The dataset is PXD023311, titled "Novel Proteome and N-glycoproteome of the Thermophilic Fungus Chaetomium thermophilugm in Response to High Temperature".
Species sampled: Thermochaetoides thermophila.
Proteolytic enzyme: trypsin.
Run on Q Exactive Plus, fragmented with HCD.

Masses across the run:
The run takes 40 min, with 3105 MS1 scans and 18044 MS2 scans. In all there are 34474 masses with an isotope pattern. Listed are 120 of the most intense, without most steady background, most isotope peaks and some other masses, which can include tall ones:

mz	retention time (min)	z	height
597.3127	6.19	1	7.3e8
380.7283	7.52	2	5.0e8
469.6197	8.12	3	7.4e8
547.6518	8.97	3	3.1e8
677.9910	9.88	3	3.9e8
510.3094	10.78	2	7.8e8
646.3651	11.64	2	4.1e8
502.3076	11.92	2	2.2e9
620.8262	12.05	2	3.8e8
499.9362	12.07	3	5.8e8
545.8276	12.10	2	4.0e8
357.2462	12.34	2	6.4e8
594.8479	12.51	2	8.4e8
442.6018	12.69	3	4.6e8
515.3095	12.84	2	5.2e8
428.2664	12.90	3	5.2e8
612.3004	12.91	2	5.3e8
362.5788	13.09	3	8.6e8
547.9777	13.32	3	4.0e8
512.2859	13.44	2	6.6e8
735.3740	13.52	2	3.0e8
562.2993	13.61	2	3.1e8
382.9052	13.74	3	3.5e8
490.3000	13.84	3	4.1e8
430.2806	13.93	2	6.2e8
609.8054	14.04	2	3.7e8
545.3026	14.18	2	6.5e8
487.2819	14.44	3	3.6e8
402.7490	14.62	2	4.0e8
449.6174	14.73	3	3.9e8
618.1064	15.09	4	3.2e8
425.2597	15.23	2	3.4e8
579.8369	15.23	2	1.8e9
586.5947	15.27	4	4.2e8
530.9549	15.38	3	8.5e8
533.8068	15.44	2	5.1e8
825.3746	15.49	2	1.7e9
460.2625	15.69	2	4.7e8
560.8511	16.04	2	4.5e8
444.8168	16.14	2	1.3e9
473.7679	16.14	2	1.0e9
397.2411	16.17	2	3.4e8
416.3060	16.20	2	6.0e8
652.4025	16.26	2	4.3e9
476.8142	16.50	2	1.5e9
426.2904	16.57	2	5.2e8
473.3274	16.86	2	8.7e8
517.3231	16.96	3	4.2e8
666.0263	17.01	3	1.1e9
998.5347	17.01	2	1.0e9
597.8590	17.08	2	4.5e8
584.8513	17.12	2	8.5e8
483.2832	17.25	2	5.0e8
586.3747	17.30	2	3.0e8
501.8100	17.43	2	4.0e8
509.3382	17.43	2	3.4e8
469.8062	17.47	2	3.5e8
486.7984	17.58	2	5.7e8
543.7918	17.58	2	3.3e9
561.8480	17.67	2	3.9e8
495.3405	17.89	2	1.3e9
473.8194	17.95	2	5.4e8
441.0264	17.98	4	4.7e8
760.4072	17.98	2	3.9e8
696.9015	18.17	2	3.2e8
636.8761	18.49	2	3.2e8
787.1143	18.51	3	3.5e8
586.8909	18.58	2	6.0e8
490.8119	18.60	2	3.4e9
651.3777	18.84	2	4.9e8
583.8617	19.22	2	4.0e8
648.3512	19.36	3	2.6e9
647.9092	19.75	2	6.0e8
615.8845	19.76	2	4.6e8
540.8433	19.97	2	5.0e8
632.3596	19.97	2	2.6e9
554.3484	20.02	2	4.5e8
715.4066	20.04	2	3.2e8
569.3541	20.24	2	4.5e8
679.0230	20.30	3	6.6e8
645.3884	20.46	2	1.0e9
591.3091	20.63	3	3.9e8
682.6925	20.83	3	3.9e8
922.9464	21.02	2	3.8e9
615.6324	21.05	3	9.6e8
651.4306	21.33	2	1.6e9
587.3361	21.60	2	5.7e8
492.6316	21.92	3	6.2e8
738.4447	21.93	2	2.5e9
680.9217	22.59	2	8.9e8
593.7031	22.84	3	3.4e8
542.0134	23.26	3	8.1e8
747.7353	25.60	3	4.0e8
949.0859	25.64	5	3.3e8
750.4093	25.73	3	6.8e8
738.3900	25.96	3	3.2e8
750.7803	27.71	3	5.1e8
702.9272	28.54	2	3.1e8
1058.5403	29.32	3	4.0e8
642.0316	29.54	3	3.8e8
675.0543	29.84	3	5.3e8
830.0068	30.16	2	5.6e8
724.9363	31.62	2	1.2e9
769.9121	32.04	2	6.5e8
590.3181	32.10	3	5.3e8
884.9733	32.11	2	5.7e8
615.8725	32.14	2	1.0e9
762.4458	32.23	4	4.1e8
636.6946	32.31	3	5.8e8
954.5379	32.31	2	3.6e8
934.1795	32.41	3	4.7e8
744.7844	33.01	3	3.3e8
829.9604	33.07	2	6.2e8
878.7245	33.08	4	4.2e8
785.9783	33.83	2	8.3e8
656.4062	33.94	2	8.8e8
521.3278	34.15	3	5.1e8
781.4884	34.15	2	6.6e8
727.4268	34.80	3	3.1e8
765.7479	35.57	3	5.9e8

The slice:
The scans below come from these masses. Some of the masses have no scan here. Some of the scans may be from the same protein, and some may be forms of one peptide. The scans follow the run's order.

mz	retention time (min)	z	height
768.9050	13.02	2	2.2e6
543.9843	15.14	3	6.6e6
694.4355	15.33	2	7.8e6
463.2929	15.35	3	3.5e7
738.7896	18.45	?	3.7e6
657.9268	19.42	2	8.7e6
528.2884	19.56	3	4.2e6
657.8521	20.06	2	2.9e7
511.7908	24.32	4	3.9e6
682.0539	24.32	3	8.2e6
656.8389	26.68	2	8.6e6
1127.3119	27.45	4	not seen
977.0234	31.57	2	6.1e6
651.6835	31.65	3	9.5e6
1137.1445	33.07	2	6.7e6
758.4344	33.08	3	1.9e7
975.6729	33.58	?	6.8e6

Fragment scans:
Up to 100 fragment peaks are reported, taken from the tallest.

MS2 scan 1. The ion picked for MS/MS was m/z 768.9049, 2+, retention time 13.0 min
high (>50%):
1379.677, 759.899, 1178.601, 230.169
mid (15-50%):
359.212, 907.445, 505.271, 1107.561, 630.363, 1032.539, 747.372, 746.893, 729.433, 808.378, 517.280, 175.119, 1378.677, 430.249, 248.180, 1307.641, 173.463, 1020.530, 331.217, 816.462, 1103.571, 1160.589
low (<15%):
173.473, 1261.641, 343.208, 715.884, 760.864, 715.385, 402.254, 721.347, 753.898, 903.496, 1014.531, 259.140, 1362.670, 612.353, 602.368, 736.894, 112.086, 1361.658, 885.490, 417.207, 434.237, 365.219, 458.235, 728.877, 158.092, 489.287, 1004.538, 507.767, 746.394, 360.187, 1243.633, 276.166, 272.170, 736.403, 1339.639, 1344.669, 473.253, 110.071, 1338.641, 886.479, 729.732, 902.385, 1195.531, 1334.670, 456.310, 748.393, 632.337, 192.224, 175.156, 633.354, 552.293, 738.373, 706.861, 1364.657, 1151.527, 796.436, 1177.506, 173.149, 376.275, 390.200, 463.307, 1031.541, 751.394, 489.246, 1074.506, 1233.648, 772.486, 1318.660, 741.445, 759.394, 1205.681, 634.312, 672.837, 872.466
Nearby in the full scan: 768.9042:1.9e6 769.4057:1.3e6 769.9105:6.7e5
Peak assignments: 759.899 precursor-H2O++ | 1178.601 y12 | 230.169 whole tag | 359.212 b1 | 907.445 y9 | 505.271 y5 | 1107.561 y11 | 630.363 b4 | 1032.539 b8 | 729.433 b5 | 808.378 y8 | 517.280 b3 | 175.119 y1 | 430.249 b2 | 1020.530 y10 | 331.217 a1 | 816.462 b6 | 1103.571 b9 | 1160.589 b10 | 1261.641 b11 | 402.254 a2 | 721.347 y7 | 903.496 b7 | 1014.531 b8-H2O | 259.140 y2-NH3 | 612.353 b4-H2O | 602.368 a4 | 112.086 immonium R-NH3 | 885.490 b7-H2O | 417.207 y4-NH3 | 434.237 y4 | 158.092 y1-NH3 | 489.287 a3 | 1004.538 a8 | 360.187 y3-NH3 | 1243.633 b11-H2O | 276.166 y2 | 1344.669 b12-H2O | 1233.648 a11 | 634.312 y6
Call: (tmt)-EASIVSSEAGTTR
Assignment confidence: almost certain
Protein: Mitochondrial GTPase mss1-like protein (CTHT_0061680, G0SFD7, Chaetomium thermophilum)

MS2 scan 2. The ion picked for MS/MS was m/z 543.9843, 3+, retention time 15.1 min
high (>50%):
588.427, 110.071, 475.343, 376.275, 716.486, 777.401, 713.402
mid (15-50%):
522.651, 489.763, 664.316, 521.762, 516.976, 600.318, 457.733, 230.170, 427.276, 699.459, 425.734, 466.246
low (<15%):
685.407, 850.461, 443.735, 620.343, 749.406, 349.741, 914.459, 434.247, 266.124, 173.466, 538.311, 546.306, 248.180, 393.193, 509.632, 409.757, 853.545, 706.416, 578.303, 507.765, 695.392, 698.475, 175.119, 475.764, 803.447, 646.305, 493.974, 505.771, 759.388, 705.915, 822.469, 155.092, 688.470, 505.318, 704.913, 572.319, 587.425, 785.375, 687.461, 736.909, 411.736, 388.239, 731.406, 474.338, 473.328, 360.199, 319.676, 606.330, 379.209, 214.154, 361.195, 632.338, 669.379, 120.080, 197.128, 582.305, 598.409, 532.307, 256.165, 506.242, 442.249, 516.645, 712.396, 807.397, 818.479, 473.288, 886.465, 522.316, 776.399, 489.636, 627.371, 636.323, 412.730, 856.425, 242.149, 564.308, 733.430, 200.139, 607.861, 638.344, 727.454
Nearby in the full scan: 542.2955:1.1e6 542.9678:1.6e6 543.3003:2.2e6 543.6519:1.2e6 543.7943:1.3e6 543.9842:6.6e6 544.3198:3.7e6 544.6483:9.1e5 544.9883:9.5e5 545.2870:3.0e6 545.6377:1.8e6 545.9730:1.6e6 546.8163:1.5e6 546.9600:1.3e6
Peak assignments: 588.427 y3 | 110.071 immonium H | 475.343 y2 | 376.275 y1 | 716.486 y4 | 777.401 b5 | 713.402 b5-CH4SO | 522.651 precursor-CH4SO+++ | 664.316 b4 | 521.762 b7++ | 600.318 b4-CH4SO | 457.733 b6++ | 230.170 whole tag | 427.276 y5++ | 699.459 y4-NH3 | 850.461 b6-CH4SO | 749.406 a5 | 914.459 b6 | 266.124 int. HQ | 538.311 precursor-NH3+++ | 853.545 y5 | 578.303 b8++ | 698.475 y4-H2O | 646.305 b4-H2O | 759.388 b5-H2O | 379.209 int. LHQ | 214.154 int. QL-CO | 506.242 b2 | 442.249 b2-CH4SO | 886.465 a6 | 627.371 y9++ | 636.323 a4 | 242.149 int. QL
Call: (tmt)-M(ox)EGTLHQLVK(tmt)
Assignment confidence: almost certain
Protein: Vacuolar protein sorting-associated protein 45 (CTHT_0023980, G0S539, Chaetomium thermophilum)

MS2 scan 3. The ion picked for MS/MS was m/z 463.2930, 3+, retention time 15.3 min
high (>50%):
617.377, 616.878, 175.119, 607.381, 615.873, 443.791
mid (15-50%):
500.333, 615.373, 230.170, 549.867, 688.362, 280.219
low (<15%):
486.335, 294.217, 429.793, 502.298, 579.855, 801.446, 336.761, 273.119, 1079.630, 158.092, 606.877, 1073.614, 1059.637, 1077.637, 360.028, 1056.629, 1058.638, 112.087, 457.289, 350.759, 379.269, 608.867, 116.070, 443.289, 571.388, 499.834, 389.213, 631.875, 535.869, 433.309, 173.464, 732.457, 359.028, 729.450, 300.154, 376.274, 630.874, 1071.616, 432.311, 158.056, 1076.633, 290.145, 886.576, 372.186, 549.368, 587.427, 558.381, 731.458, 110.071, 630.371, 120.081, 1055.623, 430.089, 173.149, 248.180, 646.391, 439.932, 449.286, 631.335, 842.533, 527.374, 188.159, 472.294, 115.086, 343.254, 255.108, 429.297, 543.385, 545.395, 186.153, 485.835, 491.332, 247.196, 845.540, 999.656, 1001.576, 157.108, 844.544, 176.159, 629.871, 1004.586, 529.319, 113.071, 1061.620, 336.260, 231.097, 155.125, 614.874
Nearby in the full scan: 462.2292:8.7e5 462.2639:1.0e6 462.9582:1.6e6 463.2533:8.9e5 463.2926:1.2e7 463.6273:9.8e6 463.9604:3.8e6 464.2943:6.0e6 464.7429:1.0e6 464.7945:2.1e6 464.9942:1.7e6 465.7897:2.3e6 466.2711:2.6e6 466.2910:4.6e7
Peak assignments: 175.119 y1 | 607.381 b7++ | 443.791 b4++ | 500.333 b5++ | 230.170 whole tag | 549.867 b6++ | 688.362 y6 | 294.217 b1++ | 502.298 y4 | 801.446 y7 | 273.119 y2-NH3 | 158.092 y1-NH3 | 112.087 immonium R-NH3 | 457.289 precursor-H2O+++ | 350.759 b2++ | 379.269 b3++ | 389.213 y3 | 300.154 int. IGE | 290.145 y2 | 886.576 b4 | 372.186 y3-NH3 | 587.427 b1 | 631.335 y5 | 491.332 b5-H2O++ | 999.656 b5 | 157.108 y1-H2O
Call: (tmt)-K(tmt)IGEIVDR
Assignment confidence: almost certain
Protein: Pru domain-containing protein (CTHT_0057900, G0SCN9, Chaetomium thermophilum)

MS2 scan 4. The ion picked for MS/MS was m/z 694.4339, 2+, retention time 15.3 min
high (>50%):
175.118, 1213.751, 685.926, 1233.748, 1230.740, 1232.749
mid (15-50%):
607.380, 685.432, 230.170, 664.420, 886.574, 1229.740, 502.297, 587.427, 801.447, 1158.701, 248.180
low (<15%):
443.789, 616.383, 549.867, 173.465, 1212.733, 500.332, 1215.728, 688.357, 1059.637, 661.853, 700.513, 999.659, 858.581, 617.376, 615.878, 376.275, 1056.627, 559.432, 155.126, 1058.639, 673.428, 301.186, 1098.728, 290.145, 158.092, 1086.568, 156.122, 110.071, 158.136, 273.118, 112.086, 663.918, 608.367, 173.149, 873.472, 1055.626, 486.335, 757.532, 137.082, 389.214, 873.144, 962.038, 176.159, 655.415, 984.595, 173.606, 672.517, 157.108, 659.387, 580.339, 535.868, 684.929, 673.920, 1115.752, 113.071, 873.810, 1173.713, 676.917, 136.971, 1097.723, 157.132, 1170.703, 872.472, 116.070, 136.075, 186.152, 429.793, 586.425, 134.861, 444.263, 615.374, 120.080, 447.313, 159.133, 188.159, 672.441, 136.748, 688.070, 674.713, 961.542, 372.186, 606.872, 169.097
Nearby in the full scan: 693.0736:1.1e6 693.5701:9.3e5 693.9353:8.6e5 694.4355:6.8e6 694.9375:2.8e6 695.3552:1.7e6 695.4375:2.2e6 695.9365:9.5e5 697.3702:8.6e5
The same neutral mass as scan 3, in a different charge state and at about the same time. The peaks in common include that scan's b6++, b7++, y1, y2, y3, y4, y6 and y7.
Peak assignments: 175.118 y1 | 1213.751 b7 | 685.926 precursor-NH3++ | 607.380 b7++ | 685.432 precursor-H2O++ | 230.170 whole tag | 886.574 b4 | 502.297 y4 | 587.427 b1 | 801.447 y7 | 443.789 b4++ | 549.867 b6++ | 500.332 b5++ | 688.357 y6 | 700.513 b2 | 999.659 b5 | 858.581 a4 | 559.432 a1 | 1098.728 b6 | 290.145 y2 | 158.092 y1-NH3 | 273.118 y2-NH3 | 112.086 immonium R-NH3 | 757.532 b3 | 389.214 y3 | 672.517 a2 | 157.108 y1-H2O | 372.186 y3-NH3
Call: (tmt)-K(tmt)IGEIVDR
Assignment confidence: almost certain
Protein: Pru domain-containing protein (CTHT_0057900, G0SCN9, Chaetomium thermophilum)

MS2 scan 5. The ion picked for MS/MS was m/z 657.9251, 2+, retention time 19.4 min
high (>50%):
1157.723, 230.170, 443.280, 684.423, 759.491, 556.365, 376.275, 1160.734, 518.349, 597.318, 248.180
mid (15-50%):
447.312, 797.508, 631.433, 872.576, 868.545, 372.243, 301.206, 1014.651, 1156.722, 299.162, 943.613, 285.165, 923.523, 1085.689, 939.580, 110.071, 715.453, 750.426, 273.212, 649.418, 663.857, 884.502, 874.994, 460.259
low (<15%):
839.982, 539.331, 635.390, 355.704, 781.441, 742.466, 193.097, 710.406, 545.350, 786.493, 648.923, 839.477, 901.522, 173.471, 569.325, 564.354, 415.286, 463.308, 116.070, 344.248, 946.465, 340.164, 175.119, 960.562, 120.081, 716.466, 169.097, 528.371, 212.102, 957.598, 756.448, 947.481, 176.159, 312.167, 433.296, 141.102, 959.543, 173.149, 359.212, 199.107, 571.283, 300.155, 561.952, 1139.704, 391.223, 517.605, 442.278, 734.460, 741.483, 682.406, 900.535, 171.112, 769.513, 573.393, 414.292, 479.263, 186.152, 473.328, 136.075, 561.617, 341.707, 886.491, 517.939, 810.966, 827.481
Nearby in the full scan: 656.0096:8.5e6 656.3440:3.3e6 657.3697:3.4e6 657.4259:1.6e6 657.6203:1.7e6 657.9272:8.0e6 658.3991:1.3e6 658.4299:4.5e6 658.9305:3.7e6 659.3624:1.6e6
Peak assignments: 230.170 whole tag | 443.280 b3 | 684.423 b5 | 759.491 y5 | 556.365 b4 | 376.275 y1 | 518.349 y3 | 447.312 y2 | 797.508 b6 | 631.433 y4 | 872.576 y6 | 868.545 b7 | 372.243 b2 | 301.206 b1 | 1014.651 y8 | 943.613 y7 | 939.580 b8 | 273.212 a1 | 649.418 precursor-NH3++ | 742.466 y5-NH3 | 648.923 precursor-H2O++ | 415.286 a3 | 344.248 a2 | 528.371 a4 | 769.513 a6
Call: (tmt)-AAAIQLAAK(tmt)
Assignment confidence: almost certain
Protein: 3-dehydrosphinganine reductase (CTHT_0022810, G0S4H2, Chaetomium thermophilum)

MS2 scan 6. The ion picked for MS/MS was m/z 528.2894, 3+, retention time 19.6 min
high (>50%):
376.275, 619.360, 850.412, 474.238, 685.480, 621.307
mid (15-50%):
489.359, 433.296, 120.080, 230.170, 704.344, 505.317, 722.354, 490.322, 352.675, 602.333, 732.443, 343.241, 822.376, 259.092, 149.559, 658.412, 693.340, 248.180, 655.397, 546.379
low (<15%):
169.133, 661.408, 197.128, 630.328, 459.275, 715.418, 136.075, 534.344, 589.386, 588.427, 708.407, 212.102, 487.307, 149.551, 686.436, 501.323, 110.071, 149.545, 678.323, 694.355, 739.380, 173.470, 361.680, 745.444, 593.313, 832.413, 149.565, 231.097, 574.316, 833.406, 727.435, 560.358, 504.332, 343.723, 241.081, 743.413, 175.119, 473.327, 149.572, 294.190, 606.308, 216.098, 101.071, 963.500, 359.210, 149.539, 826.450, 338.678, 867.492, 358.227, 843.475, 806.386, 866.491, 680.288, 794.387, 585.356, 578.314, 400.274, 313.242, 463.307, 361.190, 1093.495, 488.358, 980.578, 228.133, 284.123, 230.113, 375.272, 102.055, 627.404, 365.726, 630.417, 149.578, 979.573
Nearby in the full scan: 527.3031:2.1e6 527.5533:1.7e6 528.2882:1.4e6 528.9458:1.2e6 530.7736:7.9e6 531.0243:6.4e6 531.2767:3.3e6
Peak assignments: 376.275 y1 | 619.360 y3 | 850.412 b5 | 474.238 b2 | 621.307 b3 | 120.080 immonium F | 230.170 whole tag | 704.344 b4-H2O | 505.317 y2 | 722.354 b4 | 602.333 y3-NH3 | 732.443 y4 | 715.418 y4-NH3 | 212.102 int. TQ-H2O | 487.307 y2-H2O | 694.355 a4 | 593.313 a3 | 101.071 immonium Q | 963.500 b6 | 359.210 b1 | 843.475 y5-NH3 | 228.133 int. LN | 230.113 int. TQ | 102.055 immonium E
Call: (tmt)-EDFTQLNEK(tmt) picked at isotope +1
Assignment confidence: almost certain
Protein: Class E vacuolar protein-sorting machinery protein HSE1 (CTHT_0042300, G0SAH4, Chaetomium thermophilum)

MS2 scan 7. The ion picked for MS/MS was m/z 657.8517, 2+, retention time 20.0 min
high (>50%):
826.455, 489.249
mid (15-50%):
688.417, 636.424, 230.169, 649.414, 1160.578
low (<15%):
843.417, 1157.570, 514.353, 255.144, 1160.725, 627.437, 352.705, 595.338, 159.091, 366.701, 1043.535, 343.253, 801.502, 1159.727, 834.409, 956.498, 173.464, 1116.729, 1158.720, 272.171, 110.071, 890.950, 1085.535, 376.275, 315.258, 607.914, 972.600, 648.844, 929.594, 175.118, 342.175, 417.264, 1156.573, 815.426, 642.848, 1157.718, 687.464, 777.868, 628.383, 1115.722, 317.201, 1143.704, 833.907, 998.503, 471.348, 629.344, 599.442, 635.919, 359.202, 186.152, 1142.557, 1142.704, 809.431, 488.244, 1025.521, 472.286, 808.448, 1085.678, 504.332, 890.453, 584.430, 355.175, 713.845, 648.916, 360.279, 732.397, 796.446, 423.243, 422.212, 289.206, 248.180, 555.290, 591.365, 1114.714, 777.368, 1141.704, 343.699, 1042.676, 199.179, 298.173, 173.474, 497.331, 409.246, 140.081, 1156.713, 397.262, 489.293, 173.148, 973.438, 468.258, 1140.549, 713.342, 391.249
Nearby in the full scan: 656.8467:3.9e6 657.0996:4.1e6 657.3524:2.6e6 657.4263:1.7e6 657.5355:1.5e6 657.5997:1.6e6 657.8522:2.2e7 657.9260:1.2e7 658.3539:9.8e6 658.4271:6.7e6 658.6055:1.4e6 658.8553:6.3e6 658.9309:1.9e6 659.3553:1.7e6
Peak assignments: 826.455 y7 | 489.249 b3 | 230.169 whole tag | 843.417 b6 | 255.144 y2-NH3 | 159.091 immonium W | 1043.535 b8 | 956.498 b7 | 272.171 y2 | 648.844 precursor-H2O++ | 175.118 y1 | 342.175 y3-NH3 | 815.426 a6 | 317.201 b1 | 998.503 y9 | 359.202 y3 | 809.431 y7-NH3 | 1025.521 b8-H2O | 472.286 y4 | 808.448 y7-H2O | 355.175 int. PAW | 289.206 a1 | 555.290 int. PAWLS | 298.173 int. LSP | 468.258 int. PAWL
Call: (tmt)-SGDPAWLSPR
Assignment confidence: almost certain
Protein: Pru domain-containing protein (CTHT_0057900, G0SCN9, Chaetomium thermophilum)

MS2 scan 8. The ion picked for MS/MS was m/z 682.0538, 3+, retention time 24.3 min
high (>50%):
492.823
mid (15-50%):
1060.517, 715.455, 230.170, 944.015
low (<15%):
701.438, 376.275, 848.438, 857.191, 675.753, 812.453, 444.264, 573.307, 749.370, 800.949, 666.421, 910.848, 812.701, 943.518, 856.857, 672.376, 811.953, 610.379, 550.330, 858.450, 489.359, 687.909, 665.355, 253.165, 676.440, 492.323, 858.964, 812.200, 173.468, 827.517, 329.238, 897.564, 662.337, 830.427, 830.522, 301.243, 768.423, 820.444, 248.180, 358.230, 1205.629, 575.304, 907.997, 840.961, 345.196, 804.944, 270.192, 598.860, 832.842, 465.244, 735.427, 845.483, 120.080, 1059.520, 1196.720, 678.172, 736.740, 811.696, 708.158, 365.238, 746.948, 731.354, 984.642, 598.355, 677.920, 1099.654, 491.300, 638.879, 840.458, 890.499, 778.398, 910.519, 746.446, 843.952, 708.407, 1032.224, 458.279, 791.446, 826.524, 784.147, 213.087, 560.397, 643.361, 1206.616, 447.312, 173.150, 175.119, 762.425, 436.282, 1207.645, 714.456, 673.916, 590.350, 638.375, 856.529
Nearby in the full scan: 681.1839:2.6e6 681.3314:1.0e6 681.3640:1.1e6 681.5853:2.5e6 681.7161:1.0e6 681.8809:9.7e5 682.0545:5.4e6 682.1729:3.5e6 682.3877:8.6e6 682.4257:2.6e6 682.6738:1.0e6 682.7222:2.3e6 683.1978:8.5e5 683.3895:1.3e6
Peak assignments: 492.823 y6++ | 1060.517 b8 | 715.455 y4 | 230.170 whole tag | 376.275 y1 | 848.438 b6 | 444.264 b2 | 749.370 b5 | 800.949 y12++ | 550.330 y7++ | 489.359 y2 | 665.355 b10++ | 329.238 b1 | 662.337 b4 | 830.427 b6-H2O | 301.243 a1 | 820.444 a6 | 358.230 y4++ | 575.304 b3 | 270.192 int. IR | 598.860 y8++ | 735.427 y11++ | 1196.720 y8 | 731.354 b5-H2O | 984.642 y6 | 1099.654 y7 | 778.398 b12++ | 213.087 int. PD | 436.282 y5++ | 590.350 y8-NH3++
Call: (tmt)-VDMSSVPDIRPELK(tmt)
Assignment confidence: almost certain
Protein: Vacuolar protein sorting-associated protein 45 (CTHT_0023980, G0S539, Chaetomium thermophilum)

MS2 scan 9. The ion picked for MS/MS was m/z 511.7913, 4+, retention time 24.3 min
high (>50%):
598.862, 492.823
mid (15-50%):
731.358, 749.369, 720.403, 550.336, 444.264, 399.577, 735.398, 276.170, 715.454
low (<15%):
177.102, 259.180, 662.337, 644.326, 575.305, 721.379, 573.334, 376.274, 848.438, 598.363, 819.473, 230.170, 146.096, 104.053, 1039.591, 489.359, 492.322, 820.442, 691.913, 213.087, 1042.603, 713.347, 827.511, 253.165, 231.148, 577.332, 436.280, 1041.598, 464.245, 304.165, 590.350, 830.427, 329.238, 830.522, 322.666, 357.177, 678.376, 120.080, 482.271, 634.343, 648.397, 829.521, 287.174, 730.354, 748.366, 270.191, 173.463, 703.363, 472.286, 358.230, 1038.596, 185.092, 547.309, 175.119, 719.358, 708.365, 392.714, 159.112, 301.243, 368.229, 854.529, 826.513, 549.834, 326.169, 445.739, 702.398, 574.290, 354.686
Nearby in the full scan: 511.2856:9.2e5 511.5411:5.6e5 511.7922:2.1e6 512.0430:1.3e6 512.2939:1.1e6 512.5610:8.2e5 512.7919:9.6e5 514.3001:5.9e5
Same neutral mass as scan 8, in a different charge state and at about the same time. Recurring here: scan 8's y1, y2, y4, y4++, y5++, y6++, y7++ and y8++.
Peak assignments: 598.862 y8++ | 492.823 y6++ | 731.358 b5-H2O | 749.369 b5 | 550.336 y7++ | 444.264 b2 | 399.577 y8+++ | 715.454 y4 | 662.337 b4 | 644.326 b4-H2O | 575.305 b3 | 376.274 y1 | 848.438 b6 | 230.170 whole tag | 104.053 immonium M | 489.359 y2 | 820.442 a6 | 691.913 y10++ | 213.087 int. PD | 436.280 y5++ | 590.350 y8-NH3++ | 830.427 b6-H2O | 329.238 b1 | 482.271 int. PDIR | 634.343 a4 | 648.397 y9++ | 270.191 int. IR | 358.230 y4++ | 185.092 int. PD-CO | 547.309 a3 | 708.365 int. PDIRPE | 301.243 a1 | 854.529 y5-NH3 | 326.169 int. PDI
Call: (tmt)-VDMSSVPDIRPELK(tmt)
Assignment confidence: almost certain
Protein: Vacuolar protein sorting-associated protein 45 (CTHT_0023980, G0S539, Chaetomium thermophilum)

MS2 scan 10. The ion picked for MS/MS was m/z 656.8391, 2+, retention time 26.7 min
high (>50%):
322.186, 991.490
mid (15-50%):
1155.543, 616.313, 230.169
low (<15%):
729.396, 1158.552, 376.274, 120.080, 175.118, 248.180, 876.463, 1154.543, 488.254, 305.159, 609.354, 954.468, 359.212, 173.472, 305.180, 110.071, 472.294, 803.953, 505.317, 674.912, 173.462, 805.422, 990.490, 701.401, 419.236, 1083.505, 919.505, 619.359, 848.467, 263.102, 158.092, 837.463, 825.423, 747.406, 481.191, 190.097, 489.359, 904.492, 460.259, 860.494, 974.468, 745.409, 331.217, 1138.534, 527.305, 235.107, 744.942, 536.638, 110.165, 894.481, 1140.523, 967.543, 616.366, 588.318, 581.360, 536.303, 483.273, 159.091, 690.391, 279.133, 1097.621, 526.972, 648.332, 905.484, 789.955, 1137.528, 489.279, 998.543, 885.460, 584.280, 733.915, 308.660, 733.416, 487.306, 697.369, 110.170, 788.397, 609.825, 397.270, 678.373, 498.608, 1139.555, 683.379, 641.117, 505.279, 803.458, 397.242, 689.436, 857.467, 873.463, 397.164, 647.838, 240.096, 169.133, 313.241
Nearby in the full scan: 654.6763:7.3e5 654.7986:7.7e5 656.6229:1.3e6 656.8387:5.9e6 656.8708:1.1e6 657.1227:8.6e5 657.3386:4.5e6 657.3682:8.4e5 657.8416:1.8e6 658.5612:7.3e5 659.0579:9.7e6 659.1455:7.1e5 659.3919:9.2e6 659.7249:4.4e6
Peak assignments: 322.186 y2 | 991.490 b6 | 616.313 b3 | 230.169 whole tag | 729.396 b4 | 120.080 immonium F | 175.118 y1 | 876.463 b5 | 488.254 b2 | 305.159 y2-NH3 | 954.468 y7 | 359.212 b1 | 701.401 a4 | 848.467 a5 | 263.102 int. FD | 158.092 y1-NH3 | 825.423 y6 | 460.259 a2 | 974.468 b6-NH3 | 331.217 a1 | 235.107 int. FD-CO | 588.318 a3 | 584.280 y4 | 697.369 y5 | 647.838 precursor-H2O++
Call: (tmt)-EEQLFDFR
Assignment confidence: almost certain
Protein: Vacuolar protein sorting-associated protein 45 (CTHT_0023980, G0S539, Chaetomium thermophilum)

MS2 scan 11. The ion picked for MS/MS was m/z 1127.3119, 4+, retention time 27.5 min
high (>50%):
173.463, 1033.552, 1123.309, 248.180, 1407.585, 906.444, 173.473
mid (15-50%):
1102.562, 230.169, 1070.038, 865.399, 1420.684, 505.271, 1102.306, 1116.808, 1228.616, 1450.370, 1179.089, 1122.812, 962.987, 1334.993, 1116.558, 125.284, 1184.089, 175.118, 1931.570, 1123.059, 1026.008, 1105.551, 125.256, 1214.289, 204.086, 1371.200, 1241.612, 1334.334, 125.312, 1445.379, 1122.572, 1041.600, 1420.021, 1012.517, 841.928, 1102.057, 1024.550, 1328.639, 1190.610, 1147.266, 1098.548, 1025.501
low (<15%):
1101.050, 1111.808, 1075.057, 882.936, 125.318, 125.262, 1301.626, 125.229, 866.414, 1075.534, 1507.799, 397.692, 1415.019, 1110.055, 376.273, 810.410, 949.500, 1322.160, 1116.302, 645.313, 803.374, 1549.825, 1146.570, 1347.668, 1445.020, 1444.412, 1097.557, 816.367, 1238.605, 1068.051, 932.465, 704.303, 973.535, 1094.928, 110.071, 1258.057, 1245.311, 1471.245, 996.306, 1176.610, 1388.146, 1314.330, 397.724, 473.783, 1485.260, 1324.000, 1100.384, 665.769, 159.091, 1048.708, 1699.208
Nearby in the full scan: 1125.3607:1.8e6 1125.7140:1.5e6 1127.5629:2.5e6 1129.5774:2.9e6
Peak assignments: -
Call: unassigned

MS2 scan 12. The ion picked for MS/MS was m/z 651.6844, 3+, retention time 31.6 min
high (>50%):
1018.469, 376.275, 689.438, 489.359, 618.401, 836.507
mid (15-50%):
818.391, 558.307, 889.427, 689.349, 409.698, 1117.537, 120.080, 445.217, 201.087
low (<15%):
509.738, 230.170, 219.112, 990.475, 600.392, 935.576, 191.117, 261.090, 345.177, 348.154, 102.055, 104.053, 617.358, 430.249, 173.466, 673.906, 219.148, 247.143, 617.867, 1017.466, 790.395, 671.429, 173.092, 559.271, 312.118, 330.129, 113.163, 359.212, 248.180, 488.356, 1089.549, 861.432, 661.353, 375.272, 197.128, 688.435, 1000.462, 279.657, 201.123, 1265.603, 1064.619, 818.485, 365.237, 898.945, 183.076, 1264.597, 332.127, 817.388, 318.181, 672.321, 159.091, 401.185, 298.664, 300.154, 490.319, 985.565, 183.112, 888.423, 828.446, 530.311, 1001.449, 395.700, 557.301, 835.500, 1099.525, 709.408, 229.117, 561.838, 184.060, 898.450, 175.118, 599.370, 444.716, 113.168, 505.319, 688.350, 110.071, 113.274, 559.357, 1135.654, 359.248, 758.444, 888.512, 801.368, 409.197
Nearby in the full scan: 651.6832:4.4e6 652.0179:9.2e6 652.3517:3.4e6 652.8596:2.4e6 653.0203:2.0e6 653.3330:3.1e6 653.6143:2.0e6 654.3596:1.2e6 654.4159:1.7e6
Peak assignments: 1018.469 b7 | 376.275 y1 | 689.438 y4 | 489.359 y2 | 618.401 y3 | 836.507 y5 | 818.391 b5 | 558.307 b3 | 889.427 b6 | 689.349 b4 | 1117.537 b8 | 120.080 immonium F | 201.087 int. EA | 230.170 whole tag | 219.112 int. FA | 990.475 a7 | 600.392 y3-H2O | 935.576 y6 | 191.117 int. FA-CO | 261.090 int. ME | 348.154 int. FAE | 102.055 immonium E | 104.053 immonium M | 430.249 b2 | 219.148 int. VF-CO | 247.143 int. VF | 790.395 a5 | 671.429 y4-H2O | 173.092 int. EA-CO | 312.118 int. EAE-H2O | 330.129 int. EAE | 359.212 b1 | 1089.549 a8 | 861.432 a6 | 661.353 a4 | 1000.462 b7-H2O | 201.123 int. EV-CO | 1265.603 b9 isotope | 1064.619 y7 | 183.076 int. EA-H2O | 1264.597 b9 | 332.127 int. MEA | 318.181 int. VFA | 672.321 b4-NH3 | 300.154 int. AEV | 530.311 a3 | 1001.449 b7-NH3 | 1099.525 b8-H2O | 229.117 int. EV | 1135.654 y8 | 359.248 y1-NH3 | 801.368 b5-NH3
Call: (tmt)-EAQMEAEVFAEIK(tmt)
Assignment confidence: almost certain
Protein: Class E vacuolar protein-sorting machinery protein HSE1 (CTHT_0042300, G0SAH4, Chaetomium thermophilum)

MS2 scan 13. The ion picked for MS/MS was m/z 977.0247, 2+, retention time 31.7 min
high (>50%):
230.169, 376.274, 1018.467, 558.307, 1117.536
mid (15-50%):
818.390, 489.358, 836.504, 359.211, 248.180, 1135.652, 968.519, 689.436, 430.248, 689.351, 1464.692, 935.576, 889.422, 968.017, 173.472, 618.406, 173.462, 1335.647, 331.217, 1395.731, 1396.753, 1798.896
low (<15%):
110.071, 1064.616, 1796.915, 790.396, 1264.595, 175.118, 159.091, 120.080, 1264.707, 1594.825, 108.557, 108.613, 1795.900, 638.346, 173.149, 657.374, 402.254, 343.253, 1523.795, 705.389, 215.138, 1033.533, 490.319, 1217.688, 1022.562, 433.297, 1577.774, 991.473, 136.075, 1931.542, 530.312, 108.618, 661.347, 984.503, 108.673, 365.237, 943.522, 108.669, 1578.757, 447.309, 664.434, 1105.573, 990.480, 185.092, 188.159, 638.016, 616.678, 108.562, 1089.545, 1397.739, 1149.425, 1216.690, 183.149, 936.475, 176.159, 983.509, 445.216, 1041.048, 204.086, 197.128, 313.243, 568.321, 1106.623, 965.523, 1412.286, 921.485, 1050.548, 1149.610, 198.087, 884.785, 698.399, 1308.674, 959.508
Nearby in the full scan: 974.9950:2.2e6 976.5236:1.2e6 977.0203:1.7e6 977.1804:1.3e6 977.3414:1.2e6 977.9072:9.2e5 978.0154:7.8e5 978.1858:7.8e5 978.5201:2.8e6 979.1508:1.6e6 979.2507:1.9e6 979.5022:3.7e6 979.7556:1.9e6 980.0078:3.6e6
The same neutral mass as scan 12, at another charge and at about the same time. Recurring here: that scan's y1, y2, y3, y4, y5, y6, y7 and y8.
Peak assignments: 230.169 whole tag | 376.274 y1 | 1018.467 b7 | 558.307 b3 | 1117.536 b8 | 818.390 b5 | 489.358 y2 | 836.504 y5 | 359.211 b1 | 1135.652 y8 | 968.519 precursor-NH3++ | 689.436 y4 | 430.248 b2 | 689.351 b4 | 1464.692 b11 | 935.576 y6 | 889.422 b6 | 968.017 precursor-H2O++ | 618.406 y3 | 1335.647 b10 | 331.217 a1 | 1395.731 y10 | 1064.616 y7 | 790.396 a5 | 1264.595 b9 | 120.080 immonium F | 1264.707 y9 | 1594.825 y12 | 402.254 a2 | 1523.795 y11 | 1577.774 b12 | 530.312 a3 | 661.347 a4 | 1089.545 a8
Call: (tmt)-EAQMEAEVFAEIK(tmt)
Assignment confidence: almost certain
Protein: Class E vacuolar protein-sorting machinery protein HSE1 (CTHT_0042300, G0SAH4, Chaetomium thermophilum)

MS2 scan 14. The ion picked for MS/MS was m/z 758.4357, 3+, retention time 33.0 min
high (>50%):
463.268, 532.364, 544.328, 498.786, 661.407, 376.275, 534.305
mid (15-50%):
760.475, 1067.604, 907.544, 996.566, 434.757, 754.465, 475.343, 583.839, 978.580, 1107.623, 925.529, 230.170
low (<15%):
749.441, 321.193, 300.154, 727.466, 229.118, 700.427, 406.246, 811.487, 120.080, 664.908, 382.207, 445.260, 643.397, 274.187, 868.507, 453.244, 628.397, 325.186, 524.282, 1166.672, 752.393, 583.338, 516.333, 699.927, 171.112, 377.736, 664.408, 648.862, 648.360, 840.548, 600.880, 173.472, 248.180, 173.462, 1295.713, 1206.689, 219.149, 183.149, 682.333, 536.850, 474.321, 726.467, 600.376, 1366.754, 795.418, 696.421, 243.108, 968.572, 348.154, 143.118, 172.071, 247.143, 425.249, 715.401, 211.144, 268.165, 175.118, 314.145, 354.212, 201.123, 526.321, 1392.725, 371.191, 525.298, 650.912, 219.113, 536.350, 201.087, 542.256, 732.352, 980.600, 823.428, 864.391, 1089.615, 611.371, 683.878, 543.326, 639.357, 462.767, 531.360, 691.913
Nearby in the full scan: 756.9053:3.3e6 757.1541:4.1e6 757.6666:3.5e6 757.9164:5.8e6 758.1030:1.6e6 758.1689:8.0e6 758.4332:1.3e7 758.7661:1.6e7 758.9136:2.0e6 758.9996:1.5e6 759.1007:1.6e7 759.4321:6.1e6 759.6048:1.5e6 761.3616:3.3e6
Peak assignments: 532.364 y3 | 544.328 b4 | 661.407 y4 | 376.275 y1 | 760.475 y5 | 1067.604 b11 | 907.544 y6 | 996.566 b10 | 754.465 b6 | 475.343 y2 | 978.580 y7 | 1107.623 y8 | 925.529 b9 | 230.170 whole tag | 300.154 int. AVE | 229.118 int. VE | 811.487 b7 | 120.080 immonium F | 382.207 int. PLGGG | 445.260 b3 | 643.397 y4-H2O | 868.507 b8 | 453.244 int. PLGGGA | 325.186 int. PLGG | 1166.672 b12 | 516.333 a4 | 171.112 int. LG | 1295.713 b13 | 1206.689 y9 | 219.149 int. FV-CO | 183.149 int. PL-CO | 726.467 a6 | 1366.754 b14 | 243.108 int. GGGA | 968.572 a10 | 348.154 int. EAF | 143.118 int. LG-CO | 172.071 int. GGG | 247.143 int. FV | 211.144 int. PL | 268.165 int. PLG | 201.123 int. TV | 526.321 b4-H2O | 371.191 int. AAVE | 219.113 int. AF | 201.087 int. EA | 1089.615 y8-H2O
Call: (tmt)-GGTVPLGGGAAVEAFVEGVK(tmt)
Assignment confidence: almost certain
Protein: Pru domain-containing protein (CTHT_0057900, G0SCN9, Chaetomium thermophilum)

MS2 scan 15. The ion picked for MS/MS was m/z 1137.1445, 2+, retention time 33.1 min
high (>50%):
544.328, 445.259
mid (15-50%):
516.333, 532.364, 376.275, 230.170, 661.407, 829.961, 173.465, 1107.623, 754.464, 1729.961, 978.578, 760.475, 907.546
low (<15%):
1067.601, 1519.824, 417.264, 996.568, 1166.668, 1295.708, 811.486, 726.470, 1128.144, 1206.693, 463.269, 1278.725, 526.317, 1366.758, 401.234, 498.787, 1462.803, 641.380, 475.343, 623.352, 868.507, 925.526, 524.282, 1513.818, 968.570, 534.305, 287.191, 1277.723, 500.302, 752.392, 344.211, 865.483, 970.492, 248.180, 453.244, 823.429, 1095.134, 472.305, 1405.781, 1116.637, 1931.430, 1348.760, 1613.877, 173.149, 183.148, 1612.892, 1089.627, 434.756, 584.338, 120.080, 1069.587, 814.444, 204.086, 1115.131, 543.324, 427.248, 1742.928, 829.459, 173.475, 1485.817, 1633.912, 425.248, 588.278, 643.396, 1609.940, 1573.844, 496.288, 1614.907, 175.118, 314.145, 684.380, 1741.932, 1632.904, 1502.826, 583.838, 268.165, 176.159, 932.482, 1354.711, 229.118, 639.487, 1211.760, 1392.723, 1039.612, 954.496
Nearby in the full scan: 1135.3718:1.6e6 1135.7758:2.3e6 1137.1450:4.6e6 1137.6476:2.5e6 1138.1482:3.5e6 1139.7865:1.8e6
The same neutral mass as scan 14, in a different charge state and at about the same time. The peaks in common include scan 14's y2, y3, y4, y5, y6, y7, y8 and y9.
Peak assignments: 544.328 b4 | 445.259 b3 | 516.333 a4 | 532.364 y3 | 376.275 y1 | 230.170 whole tag | 661.407 y4 | 1107.623 y8 | 754.464 b6 | 1729.961 y16 | 978.578 y7 | 760.475 y5 | 907.546 y6 | 1067.601 b11 | 1519.824 y14 | 417.264 a3 | 996.568 b10 | 1166.668 b12 | 1295.708 b13 | 811.486 b7 | 726.470 a6 | 1128.144 precursor-H2O++ | 1206.693 y9 | 1278.725 y10 isotope | 526.317 b4-H2O | 1366.758 b14 | 1462.803 y13 | 641.380 b5 | 475.343 y2 | 868.507 b8 | 925.526 b9 | 1513.818 b15 | 968.570 a10 | 287.191 b1 | 1277.723 y10 | 344.211 b2 | 865.483 y16++ | 453.244 int. PLGGGA | 1405.781 y12 | 1348.760 y11 | 1612.892 b16 | 120.080 immonium F | 427.248 b3-H2O | 1742.928 b17 isotope | 1485.817 a15 | 1633.912 y15 isotope | 643.396 y4-H2O | 1614.907 y15-H2O | 1741.932 b17 | 1632.904 y15 | 268.165 int. PLG | 229.118 int. VE | 1039.612 a11
Call: (tmt)-GGTVPLGGGAAVEAFVEGVK(tmt)
Assignment confidence: almost certain
Protein: Pru domain-containing protein (CTHT_0057900, G0SCN9, Chaetomium thermophilum)

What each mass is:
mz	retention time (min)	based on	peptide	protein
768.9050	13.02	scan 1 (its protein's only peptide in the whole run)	(tmt)-EASIVSSEAGTTR	Mitochondrial GTPase mss1-like protein (G0SFD7) (rests on one peptide)
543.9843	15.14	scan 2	(tmt)-M(ox)EGTLHQLVK(tmt)	Vacuolar protein sorting-associated protein 45 (G0S539)
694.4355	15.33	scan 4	(tmt)-K(tmt)IGEIVDR	Pru domain-containing protein (G0SCN9)
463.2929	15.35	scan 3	(tmt)-K(tmt)IGEIVDR	Pru domain-containing protein (G0SCN9)
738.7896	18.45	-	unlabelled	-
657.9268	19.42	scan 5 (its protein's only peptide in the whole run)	(tmt)-AAAIQLAAK(tmt)	3-dehydrosphinganine reductase (G0S4H2) (rests on one peptide)
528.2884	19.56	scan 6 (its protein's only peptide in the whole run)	(tmt)-EDFTQLNEK(tmt) picked at isotope +1	Class E vacuolar protein-sorting machinery protein HSE1 (G0SAH4) (rests on one peptide)
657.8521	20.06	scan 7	(tmt)-SGDPAWLSPR	Pru domain-containing protein (G0SCN9)
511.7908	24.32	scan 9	(tmt)-VDMSSVPDIRPELK(tmt)	Vacuolar protein sorting-associated protein 45 (G0S539)
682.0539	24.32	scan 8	(tmt)-VDMSSVPDIRPELK(tmt)	Vacuolar protein sorting-associated protein 45 (G0S539)
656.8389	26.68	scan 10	(tmt)-EEQLFDFR	Vacuolar protein sorting-associated protein 45 (G0S539)
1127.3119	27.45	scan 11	unlabelled	-
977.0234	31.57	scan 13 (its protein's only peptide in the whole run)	(tmt)-EAQMEAEVFAEIK(tmt)	Class E vacuolar protein-sorting machinery protein HSE1 (G0SAH4) (rests on one peptide)
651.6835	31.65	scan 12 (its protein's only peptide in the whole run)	(tmt)-EAQMEAEVFAEIK(tmt)	Class E vacuolar protein-sorting machinery protein HSE1 (G0SAH4) (rests on one peptide)
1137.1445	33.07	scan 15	(tmt)-GGTVPLGGGAAVEAFVEGVK(tmt)	Pru domain-containing protein (G0SCN9)
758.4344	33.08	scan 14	(tmt)-GGTVPLGGGAAVEAFVEGVK(tmt)	Pru domain-containing protein (G0SCN9)
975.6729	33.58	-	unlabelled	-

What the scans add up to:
- Scans 2, 8, 9 and 10: 3 peptides of Vacuolar protein sorting-associated protein 45 (CTHT_0023980, G0S539, Chaetomium thermophilum). These scans cover residues 213-220, 262-275 and 502-511 of its 624 residues.
- Scans 3, 4, 7, 14 and 15: 3 peptides of Pru domain-containing protein (CTHT_0057900, G0SCN9, Chaetomium thermophilum). These scans cover residues 113-122, 125-132 and 372-391 of its 400 residues.
- Scans 6, 12 and 13: 2 peptides of Class E vacuolar protein-sorting machinery protein HSE1 (CTHT_0042300, G0SAH4, Chaetomium thermophilum). These scans cover residues 294-306 and 355-363 of its 696 residues.